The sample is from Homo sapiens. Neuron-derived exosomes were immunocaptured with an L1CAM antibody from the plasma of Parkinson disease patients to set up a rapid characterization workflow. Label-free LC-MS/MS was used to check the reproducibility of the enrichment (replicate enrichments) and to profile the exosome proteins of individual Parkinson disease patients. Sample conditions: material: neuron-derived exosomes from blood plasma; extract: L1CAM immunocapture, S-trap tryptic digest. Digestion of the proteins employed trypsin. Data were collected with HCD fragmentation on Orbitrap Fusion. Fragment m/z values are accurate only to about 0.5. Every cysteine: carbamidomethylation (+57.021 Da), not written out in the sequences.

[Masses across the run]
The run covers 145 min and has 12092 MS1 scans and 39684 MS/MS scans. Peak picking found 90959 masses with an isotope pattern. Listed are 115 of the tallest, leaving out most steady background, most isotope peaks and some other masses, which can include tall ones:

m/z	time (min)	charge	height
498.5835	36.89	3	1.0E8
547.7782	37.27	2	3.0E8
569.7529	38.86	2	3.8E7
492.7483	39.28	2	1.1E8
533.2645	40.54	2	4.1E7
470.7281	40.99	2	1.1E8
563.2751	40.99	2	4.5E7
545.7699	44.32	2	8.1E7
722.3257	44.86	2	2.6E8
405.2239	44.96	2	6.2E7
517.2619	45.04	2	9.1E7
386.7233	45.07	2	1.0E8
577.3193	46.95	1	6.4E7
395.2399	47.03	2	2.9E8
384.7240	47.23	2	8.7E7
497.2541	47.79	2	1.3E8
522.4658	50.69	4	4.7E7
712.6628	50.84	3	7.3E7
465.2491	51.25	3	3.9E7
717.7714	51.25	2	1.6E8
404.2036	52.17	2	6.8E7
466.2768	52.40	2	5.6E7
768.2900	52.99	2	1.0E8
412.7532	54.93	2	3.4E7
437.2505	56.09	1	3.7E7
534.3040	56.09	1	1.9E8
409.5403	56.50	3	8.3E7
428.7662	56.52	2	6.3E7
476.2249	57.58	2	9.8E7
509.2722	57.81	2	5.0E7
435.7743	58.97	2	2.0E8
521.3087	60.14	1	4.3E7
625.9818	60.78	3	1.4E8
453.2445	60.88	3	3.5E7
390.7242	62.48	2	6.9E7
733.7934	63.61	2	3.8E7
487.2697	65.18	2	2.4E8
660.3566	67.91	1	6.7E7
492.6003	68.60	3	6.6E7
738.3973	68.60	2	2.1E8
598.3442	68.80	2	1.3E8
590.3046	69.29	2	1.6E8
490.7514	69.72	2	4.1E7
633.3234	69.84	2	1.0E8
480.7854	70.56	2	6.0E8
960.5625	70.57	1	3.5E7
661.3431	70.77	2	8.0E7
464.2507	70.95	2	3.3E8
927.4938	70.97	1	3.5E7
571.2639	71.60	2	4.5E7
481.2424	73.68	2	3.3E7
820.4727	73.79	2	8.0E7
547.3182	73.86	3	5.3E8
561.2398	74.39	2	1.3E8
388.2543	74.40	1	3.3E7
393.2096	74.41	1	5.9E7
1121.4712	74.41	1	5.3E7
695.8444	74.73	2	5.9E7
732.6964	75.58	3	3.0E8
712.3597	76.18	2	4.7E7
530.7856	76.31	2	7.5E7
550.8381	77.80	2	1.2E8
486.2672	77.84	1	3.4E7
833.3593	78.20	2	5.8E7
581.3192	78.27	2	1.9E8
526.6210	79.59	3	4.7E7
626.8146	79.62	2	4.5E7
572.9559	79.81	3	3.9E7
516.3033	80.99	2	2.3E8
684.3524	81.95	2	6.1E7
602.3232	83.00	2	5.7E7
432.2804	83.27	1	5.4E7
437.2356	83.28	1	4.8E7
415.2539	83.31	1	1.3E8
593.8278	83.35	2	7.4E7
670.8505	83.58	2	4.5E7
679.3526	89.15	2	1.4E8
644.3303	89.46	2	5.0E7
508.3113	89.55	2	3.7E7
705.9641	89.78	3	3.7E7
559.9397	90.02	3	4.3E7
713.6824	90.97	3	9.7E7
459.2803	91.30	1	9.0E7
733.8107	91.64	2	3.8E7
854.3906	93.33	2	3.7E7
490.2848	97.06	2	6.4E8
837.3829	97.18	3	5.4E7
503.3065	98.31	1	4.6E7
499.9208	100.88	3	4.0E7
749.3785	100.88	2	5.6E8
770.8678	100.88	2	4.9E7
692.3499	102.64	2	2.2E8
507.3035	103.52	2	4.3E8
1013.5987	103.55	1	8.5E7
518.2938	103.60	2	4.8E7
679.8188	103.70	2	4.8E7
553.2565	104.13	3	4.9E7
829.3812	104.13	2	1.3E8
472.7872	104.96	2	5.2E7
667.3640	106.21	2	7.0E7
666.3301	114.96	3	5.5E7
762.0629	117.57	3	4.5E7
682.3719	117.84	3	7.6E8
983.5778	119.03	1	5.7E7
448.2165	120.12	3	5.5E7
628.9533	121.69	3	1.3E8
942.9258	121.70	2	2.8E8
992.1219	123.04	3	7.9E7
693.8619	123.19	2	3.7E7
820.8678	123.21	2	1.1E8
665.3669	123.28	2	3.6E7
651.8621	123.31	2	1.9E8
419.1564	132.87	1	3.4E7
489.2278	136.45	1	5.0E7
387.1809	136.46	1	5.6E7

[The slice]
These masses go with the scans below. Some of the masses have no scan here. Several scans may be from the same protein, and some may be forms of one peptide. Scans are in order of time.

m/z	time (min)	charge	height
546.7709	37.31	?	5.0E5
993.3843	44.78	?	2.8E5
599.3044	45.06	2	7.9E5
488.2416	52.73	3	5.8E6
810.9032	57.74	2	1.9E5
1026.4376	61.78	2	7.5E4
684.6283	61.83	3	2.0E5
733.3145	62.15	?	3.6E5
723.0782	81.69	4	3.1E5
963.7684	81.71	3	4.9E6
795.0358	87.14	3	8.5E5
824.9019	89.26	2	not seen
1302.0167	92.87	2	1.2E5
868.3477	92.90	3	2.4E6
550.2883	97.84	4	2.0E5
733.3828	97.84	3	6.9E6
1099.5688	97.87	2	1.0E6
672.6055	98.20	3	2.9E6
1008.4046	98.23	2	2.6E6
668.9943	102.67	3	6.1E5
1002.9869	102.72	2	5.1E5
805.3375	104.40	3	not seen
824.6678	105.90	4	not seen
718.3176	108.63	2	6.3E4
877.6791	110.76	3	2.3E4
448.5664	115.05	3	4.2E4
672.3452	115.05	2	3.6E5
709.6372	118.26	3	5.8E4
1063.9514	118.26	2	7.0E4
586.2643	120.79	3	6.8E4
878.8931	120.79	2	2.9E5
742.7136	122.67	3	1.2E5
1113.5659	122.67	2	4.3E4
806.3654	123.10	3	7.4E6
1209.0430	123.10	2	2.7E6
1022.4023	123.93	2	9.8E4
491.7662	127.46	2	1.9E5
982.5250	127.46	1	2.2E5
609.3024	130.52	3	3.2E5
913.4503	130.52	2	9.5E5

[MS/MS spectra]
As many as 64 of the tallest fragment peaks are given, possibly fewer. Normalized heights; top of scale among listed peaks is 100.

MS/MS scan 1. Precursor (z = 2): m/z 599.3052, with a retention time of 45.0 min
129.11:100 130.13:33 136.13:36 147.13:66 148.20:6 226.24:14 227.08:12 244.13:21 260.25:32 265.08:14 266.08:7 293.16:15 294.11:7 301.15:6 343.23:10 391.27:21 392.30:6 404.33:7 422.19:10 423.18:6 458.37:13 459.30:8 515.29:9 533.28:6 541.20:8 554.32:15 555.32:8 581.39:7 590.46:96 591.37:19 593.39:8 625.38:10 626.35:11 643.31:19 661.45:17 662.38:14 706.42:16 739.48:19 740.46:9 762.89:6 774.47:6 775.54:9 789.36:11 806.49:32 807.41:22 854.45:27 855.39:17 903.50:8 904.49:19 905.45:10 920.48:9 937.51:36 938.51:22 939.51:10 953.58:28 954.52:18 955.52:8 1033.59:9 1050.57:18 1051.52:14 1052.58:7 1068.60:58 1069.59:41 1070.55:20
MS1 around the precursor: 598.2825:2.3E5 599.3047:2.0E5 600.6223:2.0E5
Top hit: KDM[Oxidation]RNNYLK, fairly confident, 95%
Protein: Cyclic nucleotide-gated channel beta-1 (CNGB1, Q14028)
Annotated peaks:
129.11  y1-H2O
136.13  imm. Y
147.13  y1
226.24  b2-H2O
244.13  b2
260.25  y2
391.27  b3
392.30  b3 M+1
404.33  y6^2
590.46  prec-H2O^2
643.31  b5-H2O
661.45  b5
775.54  b6
920.48  b7-H2O
937.51  y7-NH3
954.52  y7
955.52  y7 M+1
1033.59  b8-H2O
1069.59  y8
1070.55  y8 M+1

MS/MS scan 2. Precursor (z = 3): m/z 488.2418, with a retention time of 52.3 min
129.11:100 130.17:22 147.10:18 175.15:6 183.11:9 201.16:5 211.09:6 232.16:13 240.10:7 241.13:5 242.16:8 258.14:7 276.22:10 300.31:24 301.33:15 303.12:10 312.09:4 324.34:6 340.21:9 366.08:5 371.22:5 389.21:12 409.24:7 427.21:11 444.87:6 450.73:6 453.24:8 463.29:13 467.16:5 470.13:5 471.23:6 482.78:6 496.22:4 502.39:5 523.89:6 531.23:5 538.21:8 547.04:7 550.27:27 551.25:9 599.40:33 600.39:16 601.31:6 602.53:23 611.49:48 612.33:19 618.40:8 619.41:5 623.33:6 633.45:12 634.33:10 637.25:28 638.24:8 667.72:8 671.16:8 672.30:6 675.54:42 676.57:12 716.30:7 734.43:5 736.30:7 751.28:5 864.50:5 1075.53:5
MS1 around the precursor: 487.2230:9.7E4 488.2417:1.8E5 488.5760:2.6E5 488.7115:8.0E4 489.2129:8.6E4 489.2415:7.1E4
Top hit: IQDLETENMELK, confident, 99%
Protein: PTB domain-containing engulfment adapter protein 1 (GULP1, Q9UBP9)
Annotated peaks:
129.11  y1-H2O
147.10  y1
300.31  b5^2
340.21  b3-NH3
371.22  y3-H2O
389.21  y3
453.24  b4-NH3
463.29  b8-H2O^2
470.13  b4
538.21  b9^2
599.40  b5
600.39  b5 M+1
602.53  b10^2 or y10-H2O^2
611.49  y10^2
675.54  y11^2
864.50  y7

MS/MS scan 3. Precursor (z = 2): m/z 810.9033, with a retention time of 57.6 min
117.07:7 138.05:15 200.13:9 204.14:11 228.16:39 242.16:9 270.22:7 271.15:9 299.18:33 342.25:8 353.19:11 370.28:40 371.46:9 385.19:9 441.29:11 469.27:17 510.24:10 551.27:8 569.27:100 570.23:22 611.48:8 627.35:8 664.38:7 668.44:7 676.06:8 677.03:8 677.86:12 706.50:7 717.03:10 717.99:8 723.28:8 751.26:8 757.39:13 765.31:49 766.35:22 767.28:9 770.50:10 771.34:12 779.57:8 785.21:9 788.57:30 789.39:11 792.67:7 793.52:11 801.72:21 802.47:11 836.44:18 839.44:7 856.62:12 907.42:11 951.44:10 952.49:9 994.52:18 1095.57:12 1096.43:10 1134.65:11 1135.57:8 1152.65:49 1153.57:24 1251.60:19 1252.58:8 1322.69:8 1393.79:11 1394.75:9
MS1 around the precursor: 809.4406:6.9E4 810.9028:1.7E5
Top hit: VQAAVGTSAAPVPSDNH, confident, 99%
Protein: Apolipoprotein E (APOE, P02649)
Annotated peaks:
138.05  y1-H2O
200.13  a2
228.16  b2
270.22  y2
271.15  a3
299.18  b3
342.25  a4
353.19  b4-NH3
370.28  b4
371.46  b4 M+1
385.19  y3
441.29  a5
469.27  b5
551.27  y5-H2O
569.27  y5
570.23  y5 M+1
627.35  b7
668.44  y6
765.31  y7
766.35  y7 M+1
836.44  y8
839.44  b10-NH3
856.62  b10
907.42  y9
994.52  y10
1095.57  y11
1096.43  y11 M+1
1134.65  y12-H2O
1152.65  y12
1153.57  y12 M+1
1251.60  y13
1252.58  y13 M+1
1322.69  y14
1393.79  y15
1394.75  y15 M+1

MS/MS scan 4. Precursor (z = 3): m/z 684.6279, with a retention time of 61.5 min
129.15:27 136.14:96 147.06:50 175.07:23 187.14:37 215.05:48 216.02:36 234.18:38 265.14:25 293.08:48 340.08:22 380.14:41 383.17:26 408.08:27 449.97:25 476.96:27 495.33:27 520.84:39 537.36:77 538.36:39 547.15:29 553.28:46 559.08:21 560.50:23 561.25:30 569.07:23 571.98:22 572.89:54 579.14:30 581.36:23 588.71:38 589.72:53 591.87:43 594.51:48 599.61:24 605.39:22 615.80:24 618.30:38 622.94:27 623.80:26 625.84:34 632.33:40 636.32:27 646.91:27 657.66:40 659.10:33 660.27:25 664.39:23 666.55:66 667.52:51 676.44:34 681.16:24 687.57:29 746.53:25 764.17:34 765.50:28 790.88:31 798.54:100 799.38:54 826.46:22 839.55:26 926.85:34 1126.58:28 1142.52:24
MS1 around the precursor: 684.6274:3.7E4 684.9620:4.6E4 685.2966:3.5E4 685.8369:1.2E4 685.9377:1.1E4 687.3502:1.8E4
Top hit: VDYESQSTDTQNFSSESK, confident, 99%
Protein: Insulin-like growth factor-binding protein 3 (IGFBP3, P17936)
Annotated peaks:
129.15  y1-H2O
136.14  imm. Y
147.06  y1
187.14  a2
215.05  b2
234.18  y2
537.36  y5
571.98  y10^2
798.54  y7
799.38  y7 M+1
1126.58  b10
1142.52  y10

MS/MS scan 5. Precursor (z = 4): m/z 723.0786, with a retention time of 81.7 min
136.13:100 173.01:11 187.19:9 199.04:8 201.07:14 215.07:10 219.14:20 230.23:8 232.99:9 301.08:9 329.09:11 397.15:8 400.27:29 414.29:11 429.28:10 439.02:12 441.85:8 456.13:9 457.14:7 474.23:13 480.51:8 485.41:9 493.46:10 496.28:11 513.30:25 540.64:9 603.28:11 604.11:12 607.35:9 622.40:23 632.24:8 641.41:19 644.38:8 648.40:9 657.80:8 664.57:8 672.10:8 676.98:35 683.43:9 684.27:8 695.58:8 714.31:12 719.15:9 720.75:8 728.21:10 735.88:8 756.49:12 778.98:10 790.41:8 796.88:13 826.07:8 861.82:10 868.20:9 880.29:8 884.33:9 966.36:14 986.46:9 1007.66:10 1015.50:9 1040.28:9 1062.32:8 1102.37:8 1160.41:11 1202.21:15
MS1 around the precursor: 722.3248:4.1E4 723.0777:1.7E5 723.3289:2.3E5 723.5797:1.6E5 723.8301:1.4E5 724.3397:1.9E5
Top hit: VDNALQSGNSQESVTEQDSKDSTYSLS, fairly confident, 90%
Protein: Immunoglobulin kappa light chain (P0DOX7) (or a close relative)
Annotated peaks:
136.13  imm. Y
187.19  a2
215.07  b2
219.14  y2
301.08  a3
329.09  b3
400.27  b4
496.28  b5-NH3
513.30  b5
641.41  b6
728.21  b7
986.46  b10
1102.37  y10
1160.41  b22^2
1202.21  b23-H2O^2

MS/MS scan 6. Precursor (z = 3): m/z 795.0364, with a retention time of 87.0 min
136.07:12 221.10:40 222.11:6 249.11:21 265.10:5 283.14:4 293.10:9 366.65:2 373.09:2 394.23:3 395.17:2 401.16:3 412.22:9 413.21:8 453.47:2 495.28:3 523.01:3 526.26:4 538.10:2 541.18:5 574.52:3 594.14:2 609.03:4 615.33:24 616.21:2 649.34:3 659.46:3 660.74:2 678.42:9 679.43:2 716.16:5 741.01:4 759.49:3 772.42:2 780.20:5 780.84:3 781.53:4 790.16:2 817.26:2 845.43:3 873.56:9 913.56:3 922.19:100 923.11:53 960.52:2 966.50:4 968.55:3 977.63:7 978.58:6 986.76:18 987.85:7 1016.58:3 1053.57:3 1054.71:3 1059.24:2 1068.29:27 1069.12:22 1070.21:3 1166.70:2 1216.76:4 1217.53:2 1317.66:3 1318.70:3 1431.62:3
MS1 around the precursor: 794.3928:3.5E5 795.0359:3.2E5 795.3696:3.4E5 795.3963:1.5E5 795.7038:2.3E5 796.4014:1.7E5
Top hit: TFYEPGEEITYSCKPGYVSR, confident, 99%
Protein: Beta-2-glycoprotein 1 (APOH, P02749)
Annotated peaks:
136.07  imm. Y
221.10  a2
249.11  b2
394.23  b3-H2O
412.22  b3
541.18  b4
615.33  y16^3
659.46  y11^2
678.42  y6
679.43  y6 M+1
716.16  y12^2
873.56  y15^2
922.19  y16^2
966.50  y8
986.76  y17^2
1053.57  y9
1054.71  y9 M+1
1068.29  y18^2
1216.76  y10
1317.66  y11

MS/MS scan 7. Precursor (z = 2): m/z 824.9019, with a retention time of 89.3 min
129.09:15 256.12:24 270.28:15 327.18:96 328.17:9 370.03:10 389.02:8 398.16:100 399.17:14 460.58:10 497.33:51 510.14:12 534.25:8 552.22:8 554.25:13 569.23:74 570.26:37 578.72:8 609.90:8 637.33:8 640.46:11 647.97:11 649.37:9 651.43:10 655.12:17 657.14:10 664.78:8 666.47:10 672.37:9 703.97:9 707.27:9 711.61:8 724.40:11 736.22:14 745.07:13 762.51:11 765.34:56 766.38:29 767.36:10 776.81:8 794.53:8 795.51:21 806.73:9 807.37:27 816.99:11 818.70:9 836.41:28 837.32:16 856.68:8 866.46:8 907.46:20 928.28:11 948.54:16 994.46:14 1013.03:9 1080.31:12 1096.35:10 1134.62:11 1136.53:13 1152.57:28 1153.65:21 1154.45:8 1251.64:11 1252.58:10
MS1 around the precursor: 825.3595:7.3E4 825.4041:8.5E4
Against scan 3, this peptide measures about 28.00 Da heavier. Recurring here: scan 3's y5, y7, y8, y9, y10, y12 and y13. Shifted by that mass: that scan's b2 to 256.12, b3 to 327.18, b4 to 398.16, b5 to 497.33.
Top hit: [Formyl]-VQAAVGTSAAPVPSDNH, fairly confident, 90%
Protein: Apolipoprotein E (APOE, P02649)
Annotated peaks:
256.12  b2
327.18  b3
398.16  b4
399.17  b4 M+1
497.33  b5
552.22  y5-NH3
554.25  b6
569.23  y5
570.26  y5 M+1
637.33  b7-H2O
724.40  b8-H2O
765.34  y7
766.38  y7 M+1
836.41  y8
837.32  y8 M+1
866.46  b10-H2O
907.46  y9
994.46  y10
1152.57  y12
1153.65  y12 M+1
1251.64  y13
1252.58  y13 M+1

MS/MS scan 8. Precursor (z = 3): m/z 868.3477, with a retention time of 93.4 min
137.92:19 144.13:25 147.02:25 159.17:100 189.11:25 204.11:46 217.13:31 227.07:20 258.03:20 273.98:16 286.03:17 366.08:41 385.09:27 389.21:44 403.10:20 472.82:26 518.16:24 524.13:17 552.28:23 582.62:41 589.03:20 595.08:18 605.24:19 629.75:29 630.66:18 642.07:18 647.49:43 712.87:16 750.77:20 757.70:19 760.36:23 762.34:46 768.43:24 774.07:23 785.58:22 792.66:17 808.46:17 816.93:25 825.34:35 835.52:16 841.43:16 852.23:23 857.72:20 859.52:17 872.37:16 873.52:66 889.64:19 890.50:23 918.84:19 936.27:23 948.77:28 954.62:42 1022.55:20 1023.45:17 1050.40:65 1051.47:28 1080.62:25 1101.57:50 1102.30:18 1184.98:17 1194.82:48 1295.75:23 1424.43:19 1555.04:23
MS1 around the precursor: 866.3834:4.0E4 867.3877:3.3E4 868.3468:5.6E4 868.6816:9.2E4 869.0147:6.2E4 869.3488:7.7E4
Top hit: DTWVEHWPEEDECQDEENQK, confident, 99%
Protein: Complement C3 (C3, P01024)
Annotated peaks:
147.02  y1
159.17  imm. W
189.11  a2
217.13  b2
385.09  b3-H2O or b6^2
389.21  y3
403.10  b3
518.16  y4
647.49  y5 or y10^2
762.34  y6
768.43  b6 or b12-H2O^2
825.34  y13^2
857.72  b13^2
872.37  y7-H2O
890.50  y7
918.84  y14^2
1050.40  y8
1184.98  y18-H2O^2
1424.43  b11

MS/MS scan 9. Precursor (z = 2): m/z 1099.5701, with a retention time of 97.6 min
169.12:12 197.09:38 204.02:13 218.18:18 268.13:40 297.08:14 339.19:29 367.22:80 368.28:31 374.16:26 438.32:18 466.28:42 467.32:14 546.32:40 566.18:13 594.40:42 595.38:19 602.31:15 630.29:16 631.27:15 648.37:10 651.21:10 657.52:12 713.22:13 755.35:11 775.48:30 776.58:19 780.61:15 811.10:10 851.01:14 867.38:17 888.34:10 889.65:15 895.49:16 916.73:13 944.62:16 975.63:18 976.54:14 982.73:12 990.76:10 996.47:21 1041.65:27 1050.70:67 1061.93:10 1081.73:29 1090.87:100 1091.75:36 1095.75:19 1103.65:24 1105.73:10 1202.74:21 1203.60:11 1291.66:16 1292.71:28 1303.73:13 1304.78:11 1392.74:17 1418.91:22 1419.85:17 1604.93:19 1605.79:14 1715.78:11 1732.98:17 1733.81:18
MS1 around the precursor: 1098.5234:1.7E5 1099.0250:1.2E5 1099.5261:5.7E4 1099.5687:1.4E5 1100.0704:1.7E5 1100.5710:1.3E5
Top hit: VPVAVQGEDTVQSLTQGDGVAK, confident, 98%
Protein: Complement C3 (C3, P01024)
Annotated peaks:
169.12  a2
197.09  b2
218.18  y2
268.13  a3
339.19  a4
367.22  b4
374.16  y4
438.32  a5
466.28  b5
467.32  b5 M+1
546.32  y6
594.40  b6
595.38  b6 M+1
651.21  b7
775.48  y8
776.58  y8 M+1
780.61  b8
867.38  a9 or y17^2
888.34  y9
895.49  b9
916.73  y18^2
975.63  y10
976.54  y10 M+1
996.47  b10
1090.87  prec-H2O^2
1095.75  b11
1103.65  y11
1202.74  y12
1203.60  y12 M+1
1292.71  b13-H2O
1303.73  y13
1304.78  y13 M+1
1418.91  y14
1419.85  y14 M+1
1604.93  y16
1605.79  y16 M+1
1715.78  y17-NH3
1732.98  y17
1733.81  y17 M+1

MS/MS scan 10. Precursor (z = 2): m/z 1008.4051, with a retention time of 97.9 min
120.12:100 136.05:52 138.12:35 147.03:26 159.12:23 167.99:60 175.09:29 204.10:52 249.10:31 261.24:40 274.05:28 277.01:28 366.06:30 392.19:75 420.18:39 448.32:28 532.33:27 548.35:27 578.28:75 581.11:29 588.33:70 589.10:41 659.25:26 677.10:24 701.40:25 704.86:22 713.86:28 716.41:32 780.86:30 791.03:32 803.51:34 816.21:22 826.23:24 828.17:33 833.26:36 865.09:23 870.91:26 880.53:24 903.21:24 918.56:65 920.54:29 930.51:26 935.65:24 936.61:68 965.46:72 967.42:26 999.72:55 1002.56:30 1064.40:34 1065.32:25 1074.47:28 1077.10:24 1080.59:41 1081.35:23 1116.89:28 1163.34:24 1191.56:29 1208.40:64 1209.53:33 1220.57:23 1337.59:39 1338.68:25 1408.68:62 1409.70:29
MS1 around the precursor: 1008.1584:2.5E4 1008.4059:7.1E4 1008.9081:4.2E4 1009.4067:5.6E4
Top hit: FEGNCAEQDGSGWWMNK, confident, 99%
Protein: Fibrinogen gamma chain (FGG, P02679)
Annotated peaks:
147.03  y1
159.12  imm. W
249.10  a2
261.24  y2
277.01  b2
392.19  y3
448.32  b4
578.28  y4
704.86  y12^2
803.51  y6-H2O
936.61  b8
965.46  y8
999.72  prec-H2O^2
1080.59  y9
1191.56  y10-NH3
1208.40  y10
1209.53  y10 M+1
1337.59  y11
1338.68  y11 M+1
1408.68  y12
1409.70  y12 M+1

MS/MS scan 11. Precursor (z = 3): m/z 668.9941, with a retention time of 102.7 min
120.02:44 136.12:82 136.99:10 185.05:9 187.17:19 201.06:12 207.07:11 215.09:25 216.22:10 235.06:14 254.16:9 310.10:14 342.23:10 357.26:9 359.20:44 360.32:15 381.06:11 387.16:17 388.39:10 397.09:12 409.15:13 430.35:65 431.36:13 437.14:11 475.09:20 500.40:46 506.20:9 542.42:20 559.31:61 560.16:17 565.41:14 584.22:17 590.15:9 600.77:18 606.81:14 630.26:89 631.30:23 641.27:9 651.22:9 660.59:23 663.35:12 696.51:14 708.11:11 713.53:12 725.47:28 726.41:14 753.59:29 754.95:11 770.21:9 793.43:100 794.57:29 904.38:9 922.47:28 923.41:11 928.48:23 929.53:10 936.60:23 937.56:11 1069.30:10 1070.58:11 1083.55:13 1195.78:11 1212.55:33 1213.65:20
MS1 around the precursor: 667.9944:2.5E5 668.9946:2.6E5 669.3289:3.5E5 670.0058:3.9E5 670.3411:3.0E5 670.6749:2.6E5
Top hit: ITGLDPAGPNFEYAEAPSR, confident, 99%
Protein: Lipoprotein lipase (LPL, P06858)
Annotated peaks:
120.02  imm. F
136.12  imm. Y
187.17  a2
215.09  b2
254.16  b3-H2O
342.23  y3-NH3
359.20  y3
360.32  y3 M+1
430.35  y4
431.36  y4 M+1
500.40  b5
559.31  y5
560.16  y5 M+1
606.81  b12^2
630.26  y6
631.30  y6 M+1
641.27  y11^2
663.35  prec-H2O^3
725.47  b8
726.41  b8 M+1
753.59  y14^2
793.43  y7
794.57  y7 M+1
904.38  y8-H2O
922.47  y8
923.41  y8 M+1
936.60  b10
937.56  b10 M+1
1083.55  b11
1212.55  b12
1213.65  b12 M+1

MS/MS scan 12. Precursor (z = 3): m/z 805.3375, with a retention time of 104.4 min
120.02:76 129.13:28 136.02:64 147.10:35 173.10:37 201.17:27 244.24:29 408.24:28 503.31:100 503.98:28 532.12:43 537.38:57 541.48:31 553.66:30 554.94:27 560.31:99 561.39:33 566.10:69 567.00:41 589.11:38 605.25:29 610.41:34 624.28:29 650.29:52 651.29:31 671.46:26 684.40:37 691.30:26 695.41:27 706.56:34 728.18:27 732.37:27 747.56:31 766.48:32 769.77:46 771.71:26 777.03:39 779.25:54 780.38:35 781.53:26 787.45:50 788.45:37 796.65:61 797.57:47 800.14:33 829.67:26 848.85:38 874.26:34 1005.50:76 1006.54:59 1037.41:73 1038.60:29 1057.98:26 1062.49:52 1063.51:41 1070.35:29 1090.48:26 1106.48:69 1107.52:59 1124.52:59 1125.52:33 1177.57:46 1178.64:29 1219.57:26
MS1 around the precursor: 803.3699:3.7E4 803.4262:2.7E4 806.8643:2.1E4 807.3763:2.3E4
Top hit: unidentified

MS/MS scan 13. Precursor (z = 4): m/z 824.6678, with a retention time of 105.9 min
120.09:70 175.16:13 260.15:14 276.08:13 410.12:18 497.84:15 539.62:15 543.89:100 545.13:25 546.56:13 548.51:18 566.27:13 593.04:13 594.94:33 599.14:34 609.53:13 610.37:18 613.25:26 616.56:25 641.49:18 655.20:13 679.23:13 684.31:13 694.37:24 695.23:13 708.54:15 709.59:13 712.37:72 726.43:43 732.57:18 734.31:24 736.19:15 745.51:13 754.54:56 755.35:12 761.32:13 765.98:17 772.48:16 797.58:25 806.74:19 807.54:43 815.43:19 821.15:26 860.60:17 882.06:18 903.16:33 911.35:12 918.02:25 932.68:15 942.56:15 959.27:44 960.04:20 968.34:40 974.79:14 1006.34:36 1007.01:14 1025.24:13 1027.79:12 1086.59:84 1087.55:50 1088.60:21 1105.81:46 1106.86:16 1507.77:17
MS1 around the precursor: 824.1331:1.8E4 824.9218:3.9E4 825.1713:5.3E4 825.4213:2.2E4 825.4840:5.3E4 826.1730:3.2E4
Top hit: SIGIQKPVGHVDIYPN[Deamidated]GGTFQPGCNIGEAIR, fairly confident, 85%
Protein: Lipoprotein lipase (LPL, P06858)
Annotated peaks:
120.09  imm. F
175.16  y1
543.89  y10^2
593.04  b17^3
610.37  b6-NH3
616.56  b12^2
754.54  b14^2
772.48  y7
860.60  b16^2
932.68  y8
959.27  b19-H2O^2
968.34  b19^2
1086.59  y10
1087.55  y10 M+1
1105.81  b21^2
1507.77  b14

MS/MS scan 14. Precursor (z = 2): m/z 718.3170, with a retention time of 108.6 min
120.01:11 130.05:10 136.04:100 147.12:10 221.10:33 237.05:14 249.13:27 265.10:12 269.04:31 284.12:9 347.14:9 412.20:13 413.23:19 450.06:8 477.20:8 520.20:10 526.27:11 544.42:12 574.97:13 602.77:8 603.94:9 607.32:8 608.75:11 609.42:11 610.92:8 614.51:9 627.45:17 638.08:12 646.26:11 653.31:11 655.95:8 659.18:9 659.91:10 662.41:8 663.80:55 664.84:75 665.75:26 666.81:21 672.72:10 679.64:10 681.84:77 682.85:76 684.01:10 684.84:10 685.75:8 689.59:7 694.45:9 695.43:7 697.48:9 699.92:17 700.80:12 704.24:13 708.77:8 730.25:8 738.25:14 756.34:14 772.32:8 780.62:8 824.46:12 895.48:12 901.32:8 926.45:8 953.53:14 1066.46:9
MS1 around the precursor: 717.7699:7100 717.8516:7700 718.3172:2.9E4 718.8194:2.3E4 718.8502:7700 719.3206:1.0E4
Relative to scan 6, the neutral mass is about 947.47 Da lighter. Shared peaks include that scan's b2 and b3. Shifted by that mass: scan 6's y10 to 269.04 (y2 here).
Top hit: TFYEPGEEITYS, confident, 99%
Protein: Beta-2-glycoprotein 1 (APOH, P02749)
Annotated peaks:
120.01  imm. F
136.04  imm. Y
221.10  a2
249.13  b2
269.04  y2
412.20  b3
638.08  b5
824.46  b7
895.48  y8
953.53  b8
1066.46  b9

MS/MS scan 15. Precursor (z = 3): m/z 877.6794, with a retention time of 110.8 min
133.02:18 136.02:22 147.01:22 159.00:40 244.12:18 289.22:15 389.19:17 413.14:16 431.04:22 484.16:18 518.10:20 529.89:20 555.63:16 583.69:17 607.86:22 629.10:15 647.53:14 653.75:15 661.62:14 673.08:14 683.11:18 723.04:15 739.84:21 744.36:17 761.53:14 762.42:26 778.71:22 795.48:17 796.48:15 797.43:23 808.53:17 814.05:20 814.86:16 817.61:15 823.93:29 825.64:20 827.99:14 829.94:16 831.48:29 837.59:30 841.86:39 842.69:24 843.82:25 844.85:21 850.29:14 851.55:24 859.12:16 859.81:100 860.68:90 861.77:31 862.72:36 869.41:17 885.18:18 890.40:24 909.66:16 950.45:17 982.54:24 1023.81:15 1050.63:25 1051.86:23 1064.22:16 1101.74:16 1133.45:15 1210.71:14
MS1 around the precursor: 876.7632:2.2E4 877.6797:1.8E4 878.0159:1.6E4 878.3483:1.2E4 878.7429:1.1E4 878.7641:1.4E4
Against scan 8, the neutral mass is about 28.00 Da heavier. Shared peaks include that scan's y1, y3, y6, y7, y8 and y13^2. Shifted by that mass: that scan's b3 to 431.04.
Top hit: [Formyl]-DTWVEHWPEEDECQDEENQK, leaning, 80%
Protein: Complement C3 (C3, P01024), if the peptide is right
Annotated peaks:
147.01  y1
159.00  imm. W
389.19  y3
413.14  b3-H2O
431.04  b3
744.36  y6-H2O
762.42  y6
825.64  y13^2
862.72  b13-H2O^2
890.40  y7
982.54  b7
1050.63  y8

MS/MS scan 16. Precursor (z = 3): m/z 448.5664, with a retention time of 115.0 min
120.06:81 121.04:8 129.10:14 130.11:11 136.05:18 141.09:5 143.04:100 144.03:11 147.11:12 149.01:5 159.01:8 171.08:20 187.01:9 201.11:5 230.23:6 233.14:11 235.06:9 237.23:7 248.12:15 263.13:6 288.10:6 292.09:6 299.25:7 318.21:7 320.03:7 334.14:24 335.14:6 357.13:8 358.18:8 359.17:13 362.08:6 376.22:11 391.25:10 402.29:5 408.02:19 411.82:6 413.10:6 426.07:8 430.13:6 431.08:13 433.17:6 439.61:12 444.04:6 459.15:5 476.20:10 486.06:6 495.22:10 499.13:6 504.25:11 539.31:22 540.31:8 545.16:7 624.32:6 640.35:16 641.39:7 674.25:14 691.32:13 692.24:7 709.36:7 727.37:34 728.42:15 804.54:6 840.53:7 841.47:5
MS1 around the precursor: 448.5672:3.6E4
Top hit: GIADFLSTYQTK, confident, 99%
Protein: Fibrinogen gamma chain (FGG, P02679)
Annotated peaks:
120.06  imm. F
129.10  y1-H2O
136.05  imm. Y
143.04  a2
147.11  y1
171.08  b2
230.23  y2-H2O
248.12  y2
357.13  b4
358.18  y3-H2O
359.17  y3-NH3
376.22  y3
504.25  b5
539.31  y4
540.31  y4 M+1
640.35  y5
641.39  y5 M+1
709.36  y6-H2O
727.37  y6
728.42  y6 M+1
840.53  y7

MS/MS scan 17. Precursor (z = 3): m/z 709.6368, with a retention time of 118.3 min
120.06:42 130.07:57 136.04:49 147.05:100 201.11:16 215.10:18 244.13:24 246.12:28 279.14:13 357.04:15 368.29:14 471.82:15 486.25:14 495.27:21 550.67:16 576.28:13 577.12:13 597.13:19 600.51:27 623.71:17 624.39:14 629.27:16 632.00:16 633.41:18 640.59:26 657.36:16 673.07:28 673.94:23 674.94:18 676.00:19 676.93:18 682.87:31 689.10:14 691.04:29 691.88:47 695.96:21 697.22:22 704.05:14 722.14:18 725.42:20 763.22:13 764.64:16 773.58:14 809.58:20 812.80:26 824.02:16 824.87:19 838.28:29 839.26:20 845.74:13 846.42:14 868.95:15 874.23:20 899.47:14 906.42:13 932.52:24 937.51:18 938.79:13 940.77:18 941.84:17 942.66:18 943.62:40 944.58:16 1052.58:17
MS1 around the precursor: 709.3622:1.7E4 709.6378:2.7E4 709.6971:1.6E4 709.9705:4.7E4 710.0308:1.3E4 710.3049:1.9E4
Top hit: GNDDHWIVDTDYDTYAVQ, confident, 99%
Protein: Retinol-binding protein 4 (RBP4, P02753)
Annotated peaks:
130.07  y1-NH3
136.04  imm. Y
147.05  y1
246.12  y2
697.22  a6
838.28  b7
839.26  b7 M+1
932.52  b16-H2O^2
937.51  b8

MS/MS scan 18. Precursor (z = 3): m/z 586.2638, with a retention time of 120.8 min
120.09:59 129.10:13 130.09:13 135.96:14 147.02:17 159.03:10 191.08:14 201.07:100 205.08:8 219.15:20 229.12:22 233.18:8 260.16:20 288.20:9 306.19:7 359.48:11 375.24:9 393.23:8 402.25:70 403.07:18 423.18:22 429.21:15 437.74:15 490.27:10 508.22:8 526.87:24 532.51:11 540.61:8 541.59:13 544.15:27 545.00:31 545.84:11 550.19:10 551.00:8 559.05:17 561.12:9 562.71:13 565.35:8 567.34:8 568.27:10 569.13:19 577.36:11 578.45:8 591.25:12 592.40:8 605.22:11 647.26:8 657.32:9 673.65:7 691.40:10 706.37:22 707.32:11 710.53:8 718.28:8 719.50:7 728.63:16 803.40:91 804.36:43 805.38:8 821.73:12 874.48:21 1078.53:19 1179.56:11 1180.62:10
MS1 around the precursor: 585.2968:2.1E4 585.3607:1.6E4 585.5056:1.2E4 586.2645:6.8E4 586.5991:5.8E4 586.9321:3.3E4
Top hit: DISMMTGFAPDTDDLK, confident, 99%
Protein: Complement C3 (C3, P01024)
Annotated peaks:
120.09  imm. F
129.10  y1-H2O
130.09  y1-NH3
147.02  y1
201.07  a2
229.12  b2
260.16  y2
288.20  a3
375.24  y3
402.25  y7^2
437.74  y8^2
490.27  y4
591.25  y5
706.37  y6
707.32  y6 M+1
718.28  b7-H2O
803.40  y7
804.36  y7 M+1
821.73  y15^2
874.48  y8
1078.53  y10
1179.56  y11
1180.62  y11 M+1

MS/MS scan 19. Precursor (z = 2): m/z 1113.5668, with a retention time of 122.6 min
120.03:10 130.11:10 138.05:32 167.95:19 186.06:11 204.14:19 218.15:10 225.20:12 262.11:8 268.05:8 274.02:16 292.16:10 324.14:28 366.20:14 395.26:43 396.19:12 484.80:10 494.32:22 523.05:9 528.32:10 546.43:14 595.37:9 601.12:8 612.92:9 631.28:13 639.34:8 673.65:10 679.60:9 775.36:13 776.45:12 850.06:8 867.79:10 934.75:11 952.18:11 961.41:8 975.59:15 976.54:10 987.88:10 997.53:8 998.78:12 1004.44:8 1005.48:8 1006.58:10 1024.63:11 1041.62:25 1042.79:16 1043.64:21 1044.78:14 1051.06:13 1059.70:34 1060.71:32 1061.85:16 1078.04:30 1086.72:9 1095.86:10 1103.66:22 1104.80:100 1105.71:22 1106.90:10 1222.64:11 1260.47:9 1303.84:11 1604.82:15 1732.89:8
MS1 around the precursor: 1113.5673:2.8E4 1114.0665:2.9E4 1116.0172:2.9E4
Against scan 9, the neutral mass is about 27.99 Da heavier. The peaks in common include scan 9's y2, y6, y8, y10, y11, y13, y16 and y17. Moved by the same mass: that scan's b2 to 225.20, b4 to 395.26, b5 to 494.32, b7 to 679.60, b10 to 1024.63.
Top hit: [Formyl]-VPVAVQGEDTVQSLTQGDGVAK, fairly confident, 90%
Protein: Complement C3 (C3, P01024)
Annotated peaks:
130.11  y1-NH3
218.15  y2
225.20  b2
324.14  b3
395.26  b4
396.19  b4 M+1
494.32  b5
528.32  y6-H2O
546.43  y6
679.60  b7
775.36  y8
952.18  y19^2
975.59  y10
976.54  y10 M+1
1006.58  b10-H2O
1024.63  b10
1103.66  y11
1104.80  prec-H2O^2
1303.84  y13
1604.82  y16
1732.89  y17

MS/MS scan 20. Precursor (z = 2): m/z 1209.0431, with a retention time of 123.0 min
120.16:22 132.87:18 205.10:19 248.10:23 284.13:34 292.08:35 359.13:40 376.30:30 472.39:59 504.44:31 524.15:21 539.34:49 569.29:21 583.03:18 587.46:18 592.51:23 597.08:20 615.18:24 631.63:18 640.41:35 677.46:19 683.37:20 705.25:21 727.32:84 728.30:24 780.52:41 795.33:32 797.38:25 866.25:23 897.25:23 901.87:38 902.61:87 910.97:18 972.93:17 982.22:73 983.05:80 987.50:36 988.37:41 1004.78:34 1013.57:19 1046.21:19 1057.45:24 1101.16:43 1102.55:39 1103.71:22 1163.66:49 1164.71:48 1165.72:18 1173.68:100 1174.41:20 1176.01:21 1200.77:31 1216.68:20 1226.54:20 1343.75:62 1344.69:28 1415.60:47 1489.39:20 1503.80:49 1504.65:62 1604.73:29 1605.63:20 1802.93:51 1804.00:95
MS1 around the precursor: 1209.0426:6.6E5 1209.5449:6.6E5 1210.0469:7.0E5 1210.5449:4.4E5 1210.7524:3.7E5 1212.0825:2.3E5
Relative to scan 16, this peptide measures about 1073.39 Da heavier. Recurring here: that scan's y2, y3, y4, y5 and y6.
Top hit: FGSYCPTTCGIADFLSTYQTK, confident, 99%
Protein: Fibrinogen gamma chain (FGG, P02679)
Annotated peaks:
205.10  b2
248.10  y2
292.08  b3
376.30  y3
539.34  y4
587.46  y10^2
615.18  b5
640.41  y5
727.32  y6
728.30  y6 M+1
795.33  b7-H2O
901.87  y16^2
982.22  y17^2
987.50  y8
1057.45  b9-NH3
1102.55  y9
1103.71  y9 M+1
1173.68  y10
1226.54  b11-H2O
1343.75  y12
1344.69  y12 M+1
1503.80  y13
1604.73  y14
1605.63  y14 M+1
1802.93  y16

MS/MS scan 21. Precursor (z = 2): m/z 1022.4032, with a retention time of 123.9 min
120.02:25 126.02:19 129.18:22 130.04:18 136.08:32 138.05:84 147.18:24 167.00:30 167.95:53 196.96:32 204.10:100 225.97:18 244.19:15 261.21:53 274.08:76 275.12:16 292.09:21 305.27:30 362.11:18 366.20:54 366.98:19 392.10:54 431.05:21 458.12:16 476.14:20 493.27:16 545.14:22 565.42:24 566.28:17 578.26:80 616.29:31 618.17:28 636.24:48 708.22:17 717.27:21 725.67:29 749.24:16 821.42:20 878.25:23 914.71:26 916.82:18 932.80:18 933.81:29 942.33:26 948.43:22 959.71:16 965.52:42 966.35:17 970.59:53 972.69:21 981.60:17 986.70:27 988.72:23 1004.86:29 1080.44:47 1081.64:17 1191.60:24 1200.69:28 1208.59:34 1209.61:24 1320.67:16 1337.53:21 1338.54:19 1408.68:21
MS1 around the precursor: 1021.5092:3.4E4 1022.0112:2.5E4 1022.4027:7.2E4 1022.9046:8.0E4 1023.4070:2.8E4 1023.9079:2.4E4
Against scan 10, the neutral mass is about 28.00 Da heavier. Recurring here: that scan's y2, y3, y4, y8, y9, y10, y11 and y12. Moved by the same mass: scan 10's b2 to 305.27, b4 to 476.14.
Top hit: [Formyl]-FEGNCAEQDGSGWWMNK, leaning, 80%
Protein: Fibrinogen gamma chain (FGG, P02679), if the peptide is right
Annotated peaks:
120.02  imm. F
129.18  y1-H2O
147.18  y1
244.19  y2-NH3
261.21  y2
305.27  b2
362.11  b3
392.10  y3
458.12  b4-H2O
476.14  b4
578.26  y4
618.17  b5-H2O
636.24  b5
821.42  y6
948.43  y8-NH3
965.52  y8
966.35  y8 M+1
1080.44  y9
1081.64  y9 M+1
1191.60  y10-NH3
1208.59  y10
1209.61  y10 M+1
1337.53  y11
1338.54  y11 M+1
1408.68  y12

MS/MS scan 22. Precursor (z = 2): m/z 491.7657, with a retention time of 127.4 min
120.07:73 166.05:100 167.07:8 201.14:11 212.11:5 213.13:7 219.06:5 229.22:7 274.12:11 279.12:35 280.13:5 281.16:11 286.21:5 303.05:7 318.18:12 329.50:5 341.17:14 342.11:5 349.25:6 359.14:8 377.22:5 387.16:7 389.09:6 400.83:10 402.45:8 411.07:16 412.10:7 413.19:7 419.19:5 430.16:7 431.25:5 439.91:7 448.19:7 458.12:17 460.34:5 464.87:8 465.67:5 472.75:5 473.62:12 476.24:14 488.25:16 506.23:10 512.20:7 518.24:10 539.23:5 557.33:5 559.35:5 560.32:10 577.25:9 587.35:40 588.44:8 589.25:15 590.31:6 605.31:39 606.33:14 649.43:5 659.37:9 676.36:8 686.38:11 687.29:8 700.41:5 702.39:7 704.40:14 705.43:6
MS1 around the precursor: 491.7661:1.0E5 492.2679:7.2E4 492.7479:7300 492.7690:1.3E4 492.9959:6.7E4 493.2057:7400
Top hit: VEGTAFVIF, confident, 99%
Protein: Complement C3 (C3, P01024)
Annotated peaks:
120.07  imm. F
166.05  y1
201.14  a2
229.22  b2
279.12  y2
286.21  b3
359.14  a4
387.16  b4
430.16  a5
458.12  b5
577.25  a6
605.31  b6
606.33  b6 M+1
676.36  a7
686.38  b7-H2O
704.40  b7
705.43  b7 M+1

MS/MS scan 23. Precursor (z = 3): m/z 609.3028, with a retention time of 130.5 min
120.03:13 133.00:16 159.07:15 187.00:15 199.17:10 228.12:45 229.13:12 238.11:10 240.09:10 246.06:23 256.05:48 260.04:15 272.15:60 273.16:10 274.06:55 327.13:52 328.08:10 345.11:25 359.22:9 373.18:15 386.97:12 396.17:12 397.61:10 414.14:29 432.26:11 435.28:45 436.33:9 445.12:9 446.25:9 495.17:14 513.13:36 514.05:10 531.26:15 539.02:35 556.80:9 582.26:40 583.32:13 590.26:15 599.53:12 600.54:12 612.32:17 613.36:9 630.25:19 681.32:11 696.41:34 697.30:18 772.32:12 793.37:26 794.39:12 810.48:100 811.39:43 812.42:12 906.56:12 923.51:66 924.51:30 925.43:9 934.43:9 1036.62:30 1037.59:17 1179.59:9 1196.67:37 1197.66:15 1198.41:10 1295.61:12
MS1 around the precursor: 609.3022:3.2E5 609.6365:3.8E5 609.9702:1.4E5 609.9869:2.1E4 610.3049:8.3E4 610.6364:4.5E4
Top hit: [Formyl]-SGTASVVCLLNNFYPR, fairly confident, 85%
Protein: Immunoglobulin kappa light chain (P0DOX7) (or a close relative)
Annotated peaks:
120.03  imm. F
246.06  a3
256.05  b3-H2O
272.15  y2
274.06  b3
327.13  b4-H2O
345.11  b4
386.97  b8-H2O^2
396.17  b8^2
414.14  b5-H2O
432.26  b5
435.28  y3
436.33  y3 M+1
531.26  b6
556.80  b11-H2O^2
582.26  y4
583.32  y4 M+1
612.32  b7-H2O
630.25  b7
696.41  y5
697.30  y5 M+1
772.32  b8-H2O
793.37  y6-NH3
794.39  y6-NH3 M+1
810.48  y6
811.39  y6 M+1
906.56  y7-NH3
923.51  y7
924.51  y7 M+1
1036.62  y8
1037.59  y8 M+1
1196.67  y9
1197.66  y9 M+1
1295.61  y10

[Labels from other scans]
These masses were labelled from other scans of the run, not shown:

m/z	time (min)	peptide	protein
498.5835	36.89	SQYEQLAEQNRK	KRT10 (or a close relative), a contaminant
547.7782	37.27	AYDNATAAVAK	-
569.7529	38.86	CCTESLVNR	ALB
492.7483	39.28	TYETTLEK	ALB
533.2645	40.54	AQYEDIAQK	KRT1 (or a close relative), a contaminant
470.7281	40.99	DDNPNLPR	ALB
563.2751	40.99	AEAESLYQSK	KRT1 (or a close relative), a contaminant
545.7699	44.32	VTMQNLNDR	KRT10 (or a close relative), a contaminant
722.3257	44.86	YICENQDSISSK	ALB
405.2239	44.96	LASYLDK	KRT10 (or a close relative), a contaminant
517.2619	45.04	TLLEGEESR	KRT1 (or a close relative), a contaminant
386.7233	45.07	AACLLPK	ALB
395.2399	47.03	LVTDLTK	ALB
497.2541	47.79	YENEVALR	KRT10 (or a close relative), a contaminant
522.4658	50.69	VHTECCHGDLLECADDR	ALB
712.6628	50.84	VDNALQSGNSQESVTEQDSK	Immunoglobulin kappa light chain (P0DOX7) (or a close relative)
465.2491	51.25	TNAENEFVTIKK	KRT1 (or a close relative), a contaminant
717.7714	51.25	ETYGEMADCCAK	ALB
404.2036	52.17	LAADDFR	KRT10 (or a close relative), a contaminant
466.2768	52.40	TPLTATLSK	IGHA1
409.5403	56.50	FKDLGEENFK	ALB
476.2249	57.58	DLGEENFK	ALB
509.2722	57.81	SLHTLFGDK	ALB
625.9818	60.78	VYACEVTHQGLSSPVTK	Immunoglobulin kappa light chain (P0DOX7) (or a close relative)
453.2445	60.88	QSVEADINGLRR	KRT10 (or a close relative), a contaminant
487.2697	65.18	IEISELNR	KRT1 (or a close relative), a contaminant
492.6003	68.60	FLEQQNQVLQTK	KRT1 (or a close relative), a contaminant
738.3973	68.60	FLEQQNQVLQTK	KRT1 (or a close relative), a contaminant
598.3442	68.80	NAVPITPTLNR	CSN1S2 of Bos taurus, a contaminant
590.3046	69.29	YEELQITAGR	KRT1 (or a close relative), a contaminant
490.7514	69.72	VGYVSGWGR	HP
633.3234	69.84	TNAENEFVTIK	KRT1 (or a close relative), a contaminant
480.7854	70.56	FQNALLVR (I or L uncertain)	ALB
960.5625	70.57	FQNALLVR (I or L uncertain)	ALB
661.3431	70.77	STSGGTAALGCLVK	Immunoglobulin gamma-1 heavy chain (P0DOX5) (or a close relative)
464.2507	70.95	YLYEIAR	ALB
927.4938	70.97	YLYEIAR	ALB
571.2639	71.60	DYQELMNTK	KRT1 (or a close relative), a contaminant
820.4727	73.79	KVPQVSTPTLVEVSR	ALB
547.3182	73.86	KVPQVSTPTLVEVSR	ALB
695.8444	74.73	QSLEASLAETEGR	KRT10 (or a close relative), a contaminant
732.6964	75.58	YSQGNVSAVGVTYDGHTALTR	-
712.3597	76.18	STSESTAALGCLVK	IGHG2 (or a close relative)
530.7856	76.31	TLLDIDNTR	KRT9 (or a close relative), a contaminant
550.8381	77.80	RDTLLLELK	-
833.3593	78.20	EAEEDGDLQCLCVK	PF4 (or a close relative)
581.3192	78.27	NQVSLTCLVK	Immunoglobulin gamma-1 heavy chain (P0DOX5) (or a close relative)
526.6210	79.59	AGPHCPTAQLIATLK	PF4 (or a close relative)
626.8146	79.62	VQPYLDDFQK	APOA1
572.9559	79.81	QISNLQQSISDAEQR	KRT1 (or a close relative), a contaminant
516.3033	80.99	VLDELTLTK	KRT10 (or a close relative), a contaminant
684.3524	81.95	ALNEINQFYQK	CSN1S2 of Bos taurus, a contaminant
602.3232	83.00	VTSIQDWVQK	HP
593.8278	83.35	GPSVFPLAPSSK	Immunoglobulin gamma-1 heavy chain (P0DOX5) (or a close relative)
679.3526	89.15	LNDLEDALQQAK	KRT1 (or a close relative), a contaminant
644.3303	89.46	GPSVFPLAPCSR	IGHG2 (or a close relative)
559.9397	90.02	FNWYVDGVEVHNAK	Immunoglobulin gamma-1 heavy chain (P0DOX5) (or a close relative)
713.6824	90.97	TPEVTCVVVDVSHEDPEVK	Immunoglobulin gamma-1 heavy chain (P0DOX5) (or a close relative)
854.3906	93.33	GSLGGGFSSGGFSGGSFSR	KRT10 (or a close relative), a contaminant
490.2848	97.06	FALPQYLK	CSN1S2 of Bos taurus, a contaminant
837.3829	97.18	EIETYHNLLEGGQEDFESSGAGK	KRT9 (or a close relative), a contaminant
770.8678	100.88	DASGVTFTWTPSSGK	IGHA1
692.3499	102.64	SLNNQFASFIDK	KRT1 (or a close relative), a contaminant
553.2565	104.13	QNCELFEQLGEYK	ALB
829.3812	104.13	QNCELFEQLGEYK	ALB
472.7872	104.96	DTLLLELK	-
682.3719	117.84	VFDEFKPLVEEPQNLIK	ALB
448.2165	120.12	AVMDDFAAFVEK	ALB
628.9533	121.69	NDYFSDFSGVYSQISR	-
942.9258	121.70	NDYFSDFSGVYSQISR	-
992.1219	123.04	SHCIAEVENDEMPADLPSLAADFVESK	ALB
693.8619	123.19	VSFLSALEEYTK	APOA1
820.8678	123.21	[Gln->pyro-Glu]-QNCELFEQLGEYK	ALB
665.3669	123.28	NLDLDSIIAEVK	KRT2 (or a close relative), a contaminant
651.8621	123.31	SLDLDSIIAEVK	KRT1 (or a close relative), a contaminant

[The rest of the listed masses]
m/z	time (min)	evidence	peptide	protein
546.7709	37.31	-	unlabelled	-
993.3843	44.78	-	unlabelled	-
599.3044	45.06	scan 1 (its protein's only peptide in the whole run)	KDM[Oxidation]RNNYLK	CNGB1 (rests on one peptide)
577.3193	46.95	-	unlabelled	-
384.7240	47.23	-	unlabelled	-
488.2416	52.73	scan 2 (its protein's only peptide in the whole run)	IQDLETENMELK	GULP1 (rests on one peptide)
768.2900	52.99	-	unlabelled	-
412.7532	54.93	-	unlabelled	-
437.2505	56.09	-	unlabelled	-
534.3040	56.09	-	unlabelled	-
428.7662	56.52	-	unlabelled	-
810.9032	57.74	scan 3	VQAAVGTSAAPVPSDNH	APOE
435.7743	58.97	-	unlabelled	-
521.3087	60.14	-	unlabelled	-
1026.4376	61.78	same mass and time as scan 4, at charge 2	VDYESQSTDTQNFSSESK	IGFBP3
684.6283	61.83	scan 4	VDYESQSTDTQNFSSESK	IGFBP3
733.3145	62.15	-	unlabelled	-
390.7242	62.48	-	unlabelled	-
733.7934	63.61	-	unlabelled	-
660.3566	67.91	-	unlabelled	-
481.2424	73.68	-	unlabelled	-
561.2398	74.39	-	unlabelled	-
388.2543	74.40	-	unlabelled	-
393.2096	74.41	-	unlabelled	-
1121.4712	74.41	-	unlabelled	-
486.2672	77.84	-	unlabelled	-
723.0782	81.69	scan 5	VDNALQSGNSQESVTEQDSKDSTYSLS	Immunoglobulin kappa light chain (P0DOX7) (or a close relative)
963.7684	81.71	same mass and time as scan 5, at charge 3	VDNALQSGNSQESVTEQDSKDSTYSLS	Immunoglobulin kappa light chain (P0DOX7) (or a close relative)
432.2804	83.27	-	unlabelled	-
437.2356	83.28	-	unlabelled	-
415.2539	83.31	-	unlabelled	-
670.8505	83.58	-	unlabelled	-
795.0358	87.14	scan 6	TFYEPGEEITYSCKPGYVSR	APOH
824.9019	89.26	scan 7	[Formyl]-VQAAVGTSAAPVPSDNH	APOE
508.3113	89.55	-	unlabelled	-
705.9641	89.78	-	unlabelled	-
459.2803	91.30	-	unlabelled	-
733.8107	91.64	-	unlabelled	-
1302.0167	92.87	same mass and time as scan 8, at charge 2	DTWVEHWPEEDECQDEENQK	C3
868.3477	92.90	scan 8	DTWVEHWPEEDECQDEENQK	C3
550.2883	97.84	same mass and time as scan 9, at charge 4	VPVAVQGEDTVQSLTQGDGVAK	C3
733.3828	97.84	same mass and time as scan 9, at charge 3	VPVAVQGEDTVQSLTQGDGVAK	C3
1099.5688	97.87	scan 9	VPVAVQGEDTVQSLTQGDGVAK	C3
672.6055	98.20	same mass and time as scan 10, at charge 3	FEGNCAEQDGSGWWMNK	FGG
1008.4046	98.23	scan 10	FEGNCAEQDGSGWWMNK	FGG
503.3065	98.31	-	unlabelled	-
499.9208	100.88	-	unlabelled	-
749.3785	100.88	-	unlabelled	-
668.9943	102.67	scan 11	ITGLDPAGPNFEYAEAPSR	LPL
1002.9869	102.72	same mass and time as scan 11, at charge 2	ITGLDPAGPNFEYAEAPSR	LPL
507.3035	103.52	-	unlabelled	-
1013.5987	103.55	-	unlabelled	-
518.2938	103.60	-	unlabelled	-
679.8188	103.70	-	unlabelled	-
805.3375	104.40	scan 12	unlabelled	-
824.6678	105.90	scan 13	SIGIQKPVGHVDIYPN[Deamidated]GGTFQPGCNIGEAIR	LPL
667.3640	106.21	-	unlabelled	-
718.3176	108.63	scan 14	TFYEPGEEITYS	APOH
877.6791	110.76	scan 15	[Formyl]-DTWVEHWPEEDECQDEENQK (uncertain)	C3, if the peptide is right
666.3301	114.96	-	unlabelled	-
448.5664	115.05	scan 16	GIADFLSTYQTK	FGG
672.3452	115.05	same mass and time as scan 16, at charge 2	GIADFLSTYQTK	FGG
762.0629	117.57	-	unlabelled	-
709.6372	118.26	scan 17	GNDDHWIVDTDYDTYAVQ	RBP4
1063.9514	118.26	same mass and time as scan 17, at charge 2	GNDDHWIVDTDYDTYAVQ	RBP4
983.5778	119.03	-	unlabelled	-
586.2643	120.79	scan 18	DISMMTGFAPDTDDLK	C3
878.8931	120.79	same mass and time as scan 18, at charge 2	DISMMTGFAPDTDDLK	C3
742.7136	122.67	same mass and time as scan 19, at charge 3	[Formyl]-VPVAVQGEDTVQSLTQGDGVAK	C3
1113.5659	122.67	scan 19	[Formyl]-VPVAVQGEDTVQSLTQGDGVAK	C3
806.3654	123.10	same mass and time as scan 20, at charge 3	FGSYCPTTCGIADFLSTYQTK	FGG
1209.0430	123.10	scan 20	FGSYCPTTCGIADFLSTYQTK	FGG
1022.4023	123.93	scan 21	[Formyl]-FEGNCAEQDGSGWWMNK (uncertain)	FGG, if the peptide is right
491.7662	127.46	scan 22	VEGTAFVIF	C3
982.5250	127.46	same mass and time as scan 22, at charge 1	VEGTAFVIF	C3
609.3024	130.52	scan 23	[Formyl]-SGTASVVCLLNNFYPR	Immunoglobulin kappa light chain (P0DOX7) (or a close relative)
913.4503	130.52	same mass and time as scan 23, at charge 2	[Formyl]-SGTASVVCLLNNFYPR	Immunoglobulin kappa light chain (P0DOX7) (or a close relative)
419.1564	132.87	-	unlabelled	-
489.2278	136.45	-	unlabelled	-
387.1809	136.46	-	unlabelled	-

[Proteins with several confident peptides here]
- Scans 5 and 23: 2 peptides of Immunoglobulin kappa light chain (P0DOX7). These scans cover residues 127-142 and 150-176 of its 214 residues. Each could also come from a close relative.
- Scans 6 and 14: 2 peptides of Beta-2-glycoprotein 1 (APOH, P02749). These scans cover residues 39-58 of its 345 residues.
- Scans 8, 9, 18, 19 and 22: 4 peptides of Complement C3 (C3, P01024). These scans cover residues 265-273, 387-408, 1404-1419 and 1625-1644 of its 1663 residues. Scan 15 may belong here too.
- Scans 10, 16 and 20: 3 peptides of Fibrinogen gamma chain (FGG, P02679). These scans cover residues 41-61 and 348-364 of its 453 residues. Scan 21 may belong here too.
- Scans 11 and 13: 2 peptides of Lipoprotein lipase (LPL, P06858). These scans cover residues 179-197 and 220-250 of its 475 residues.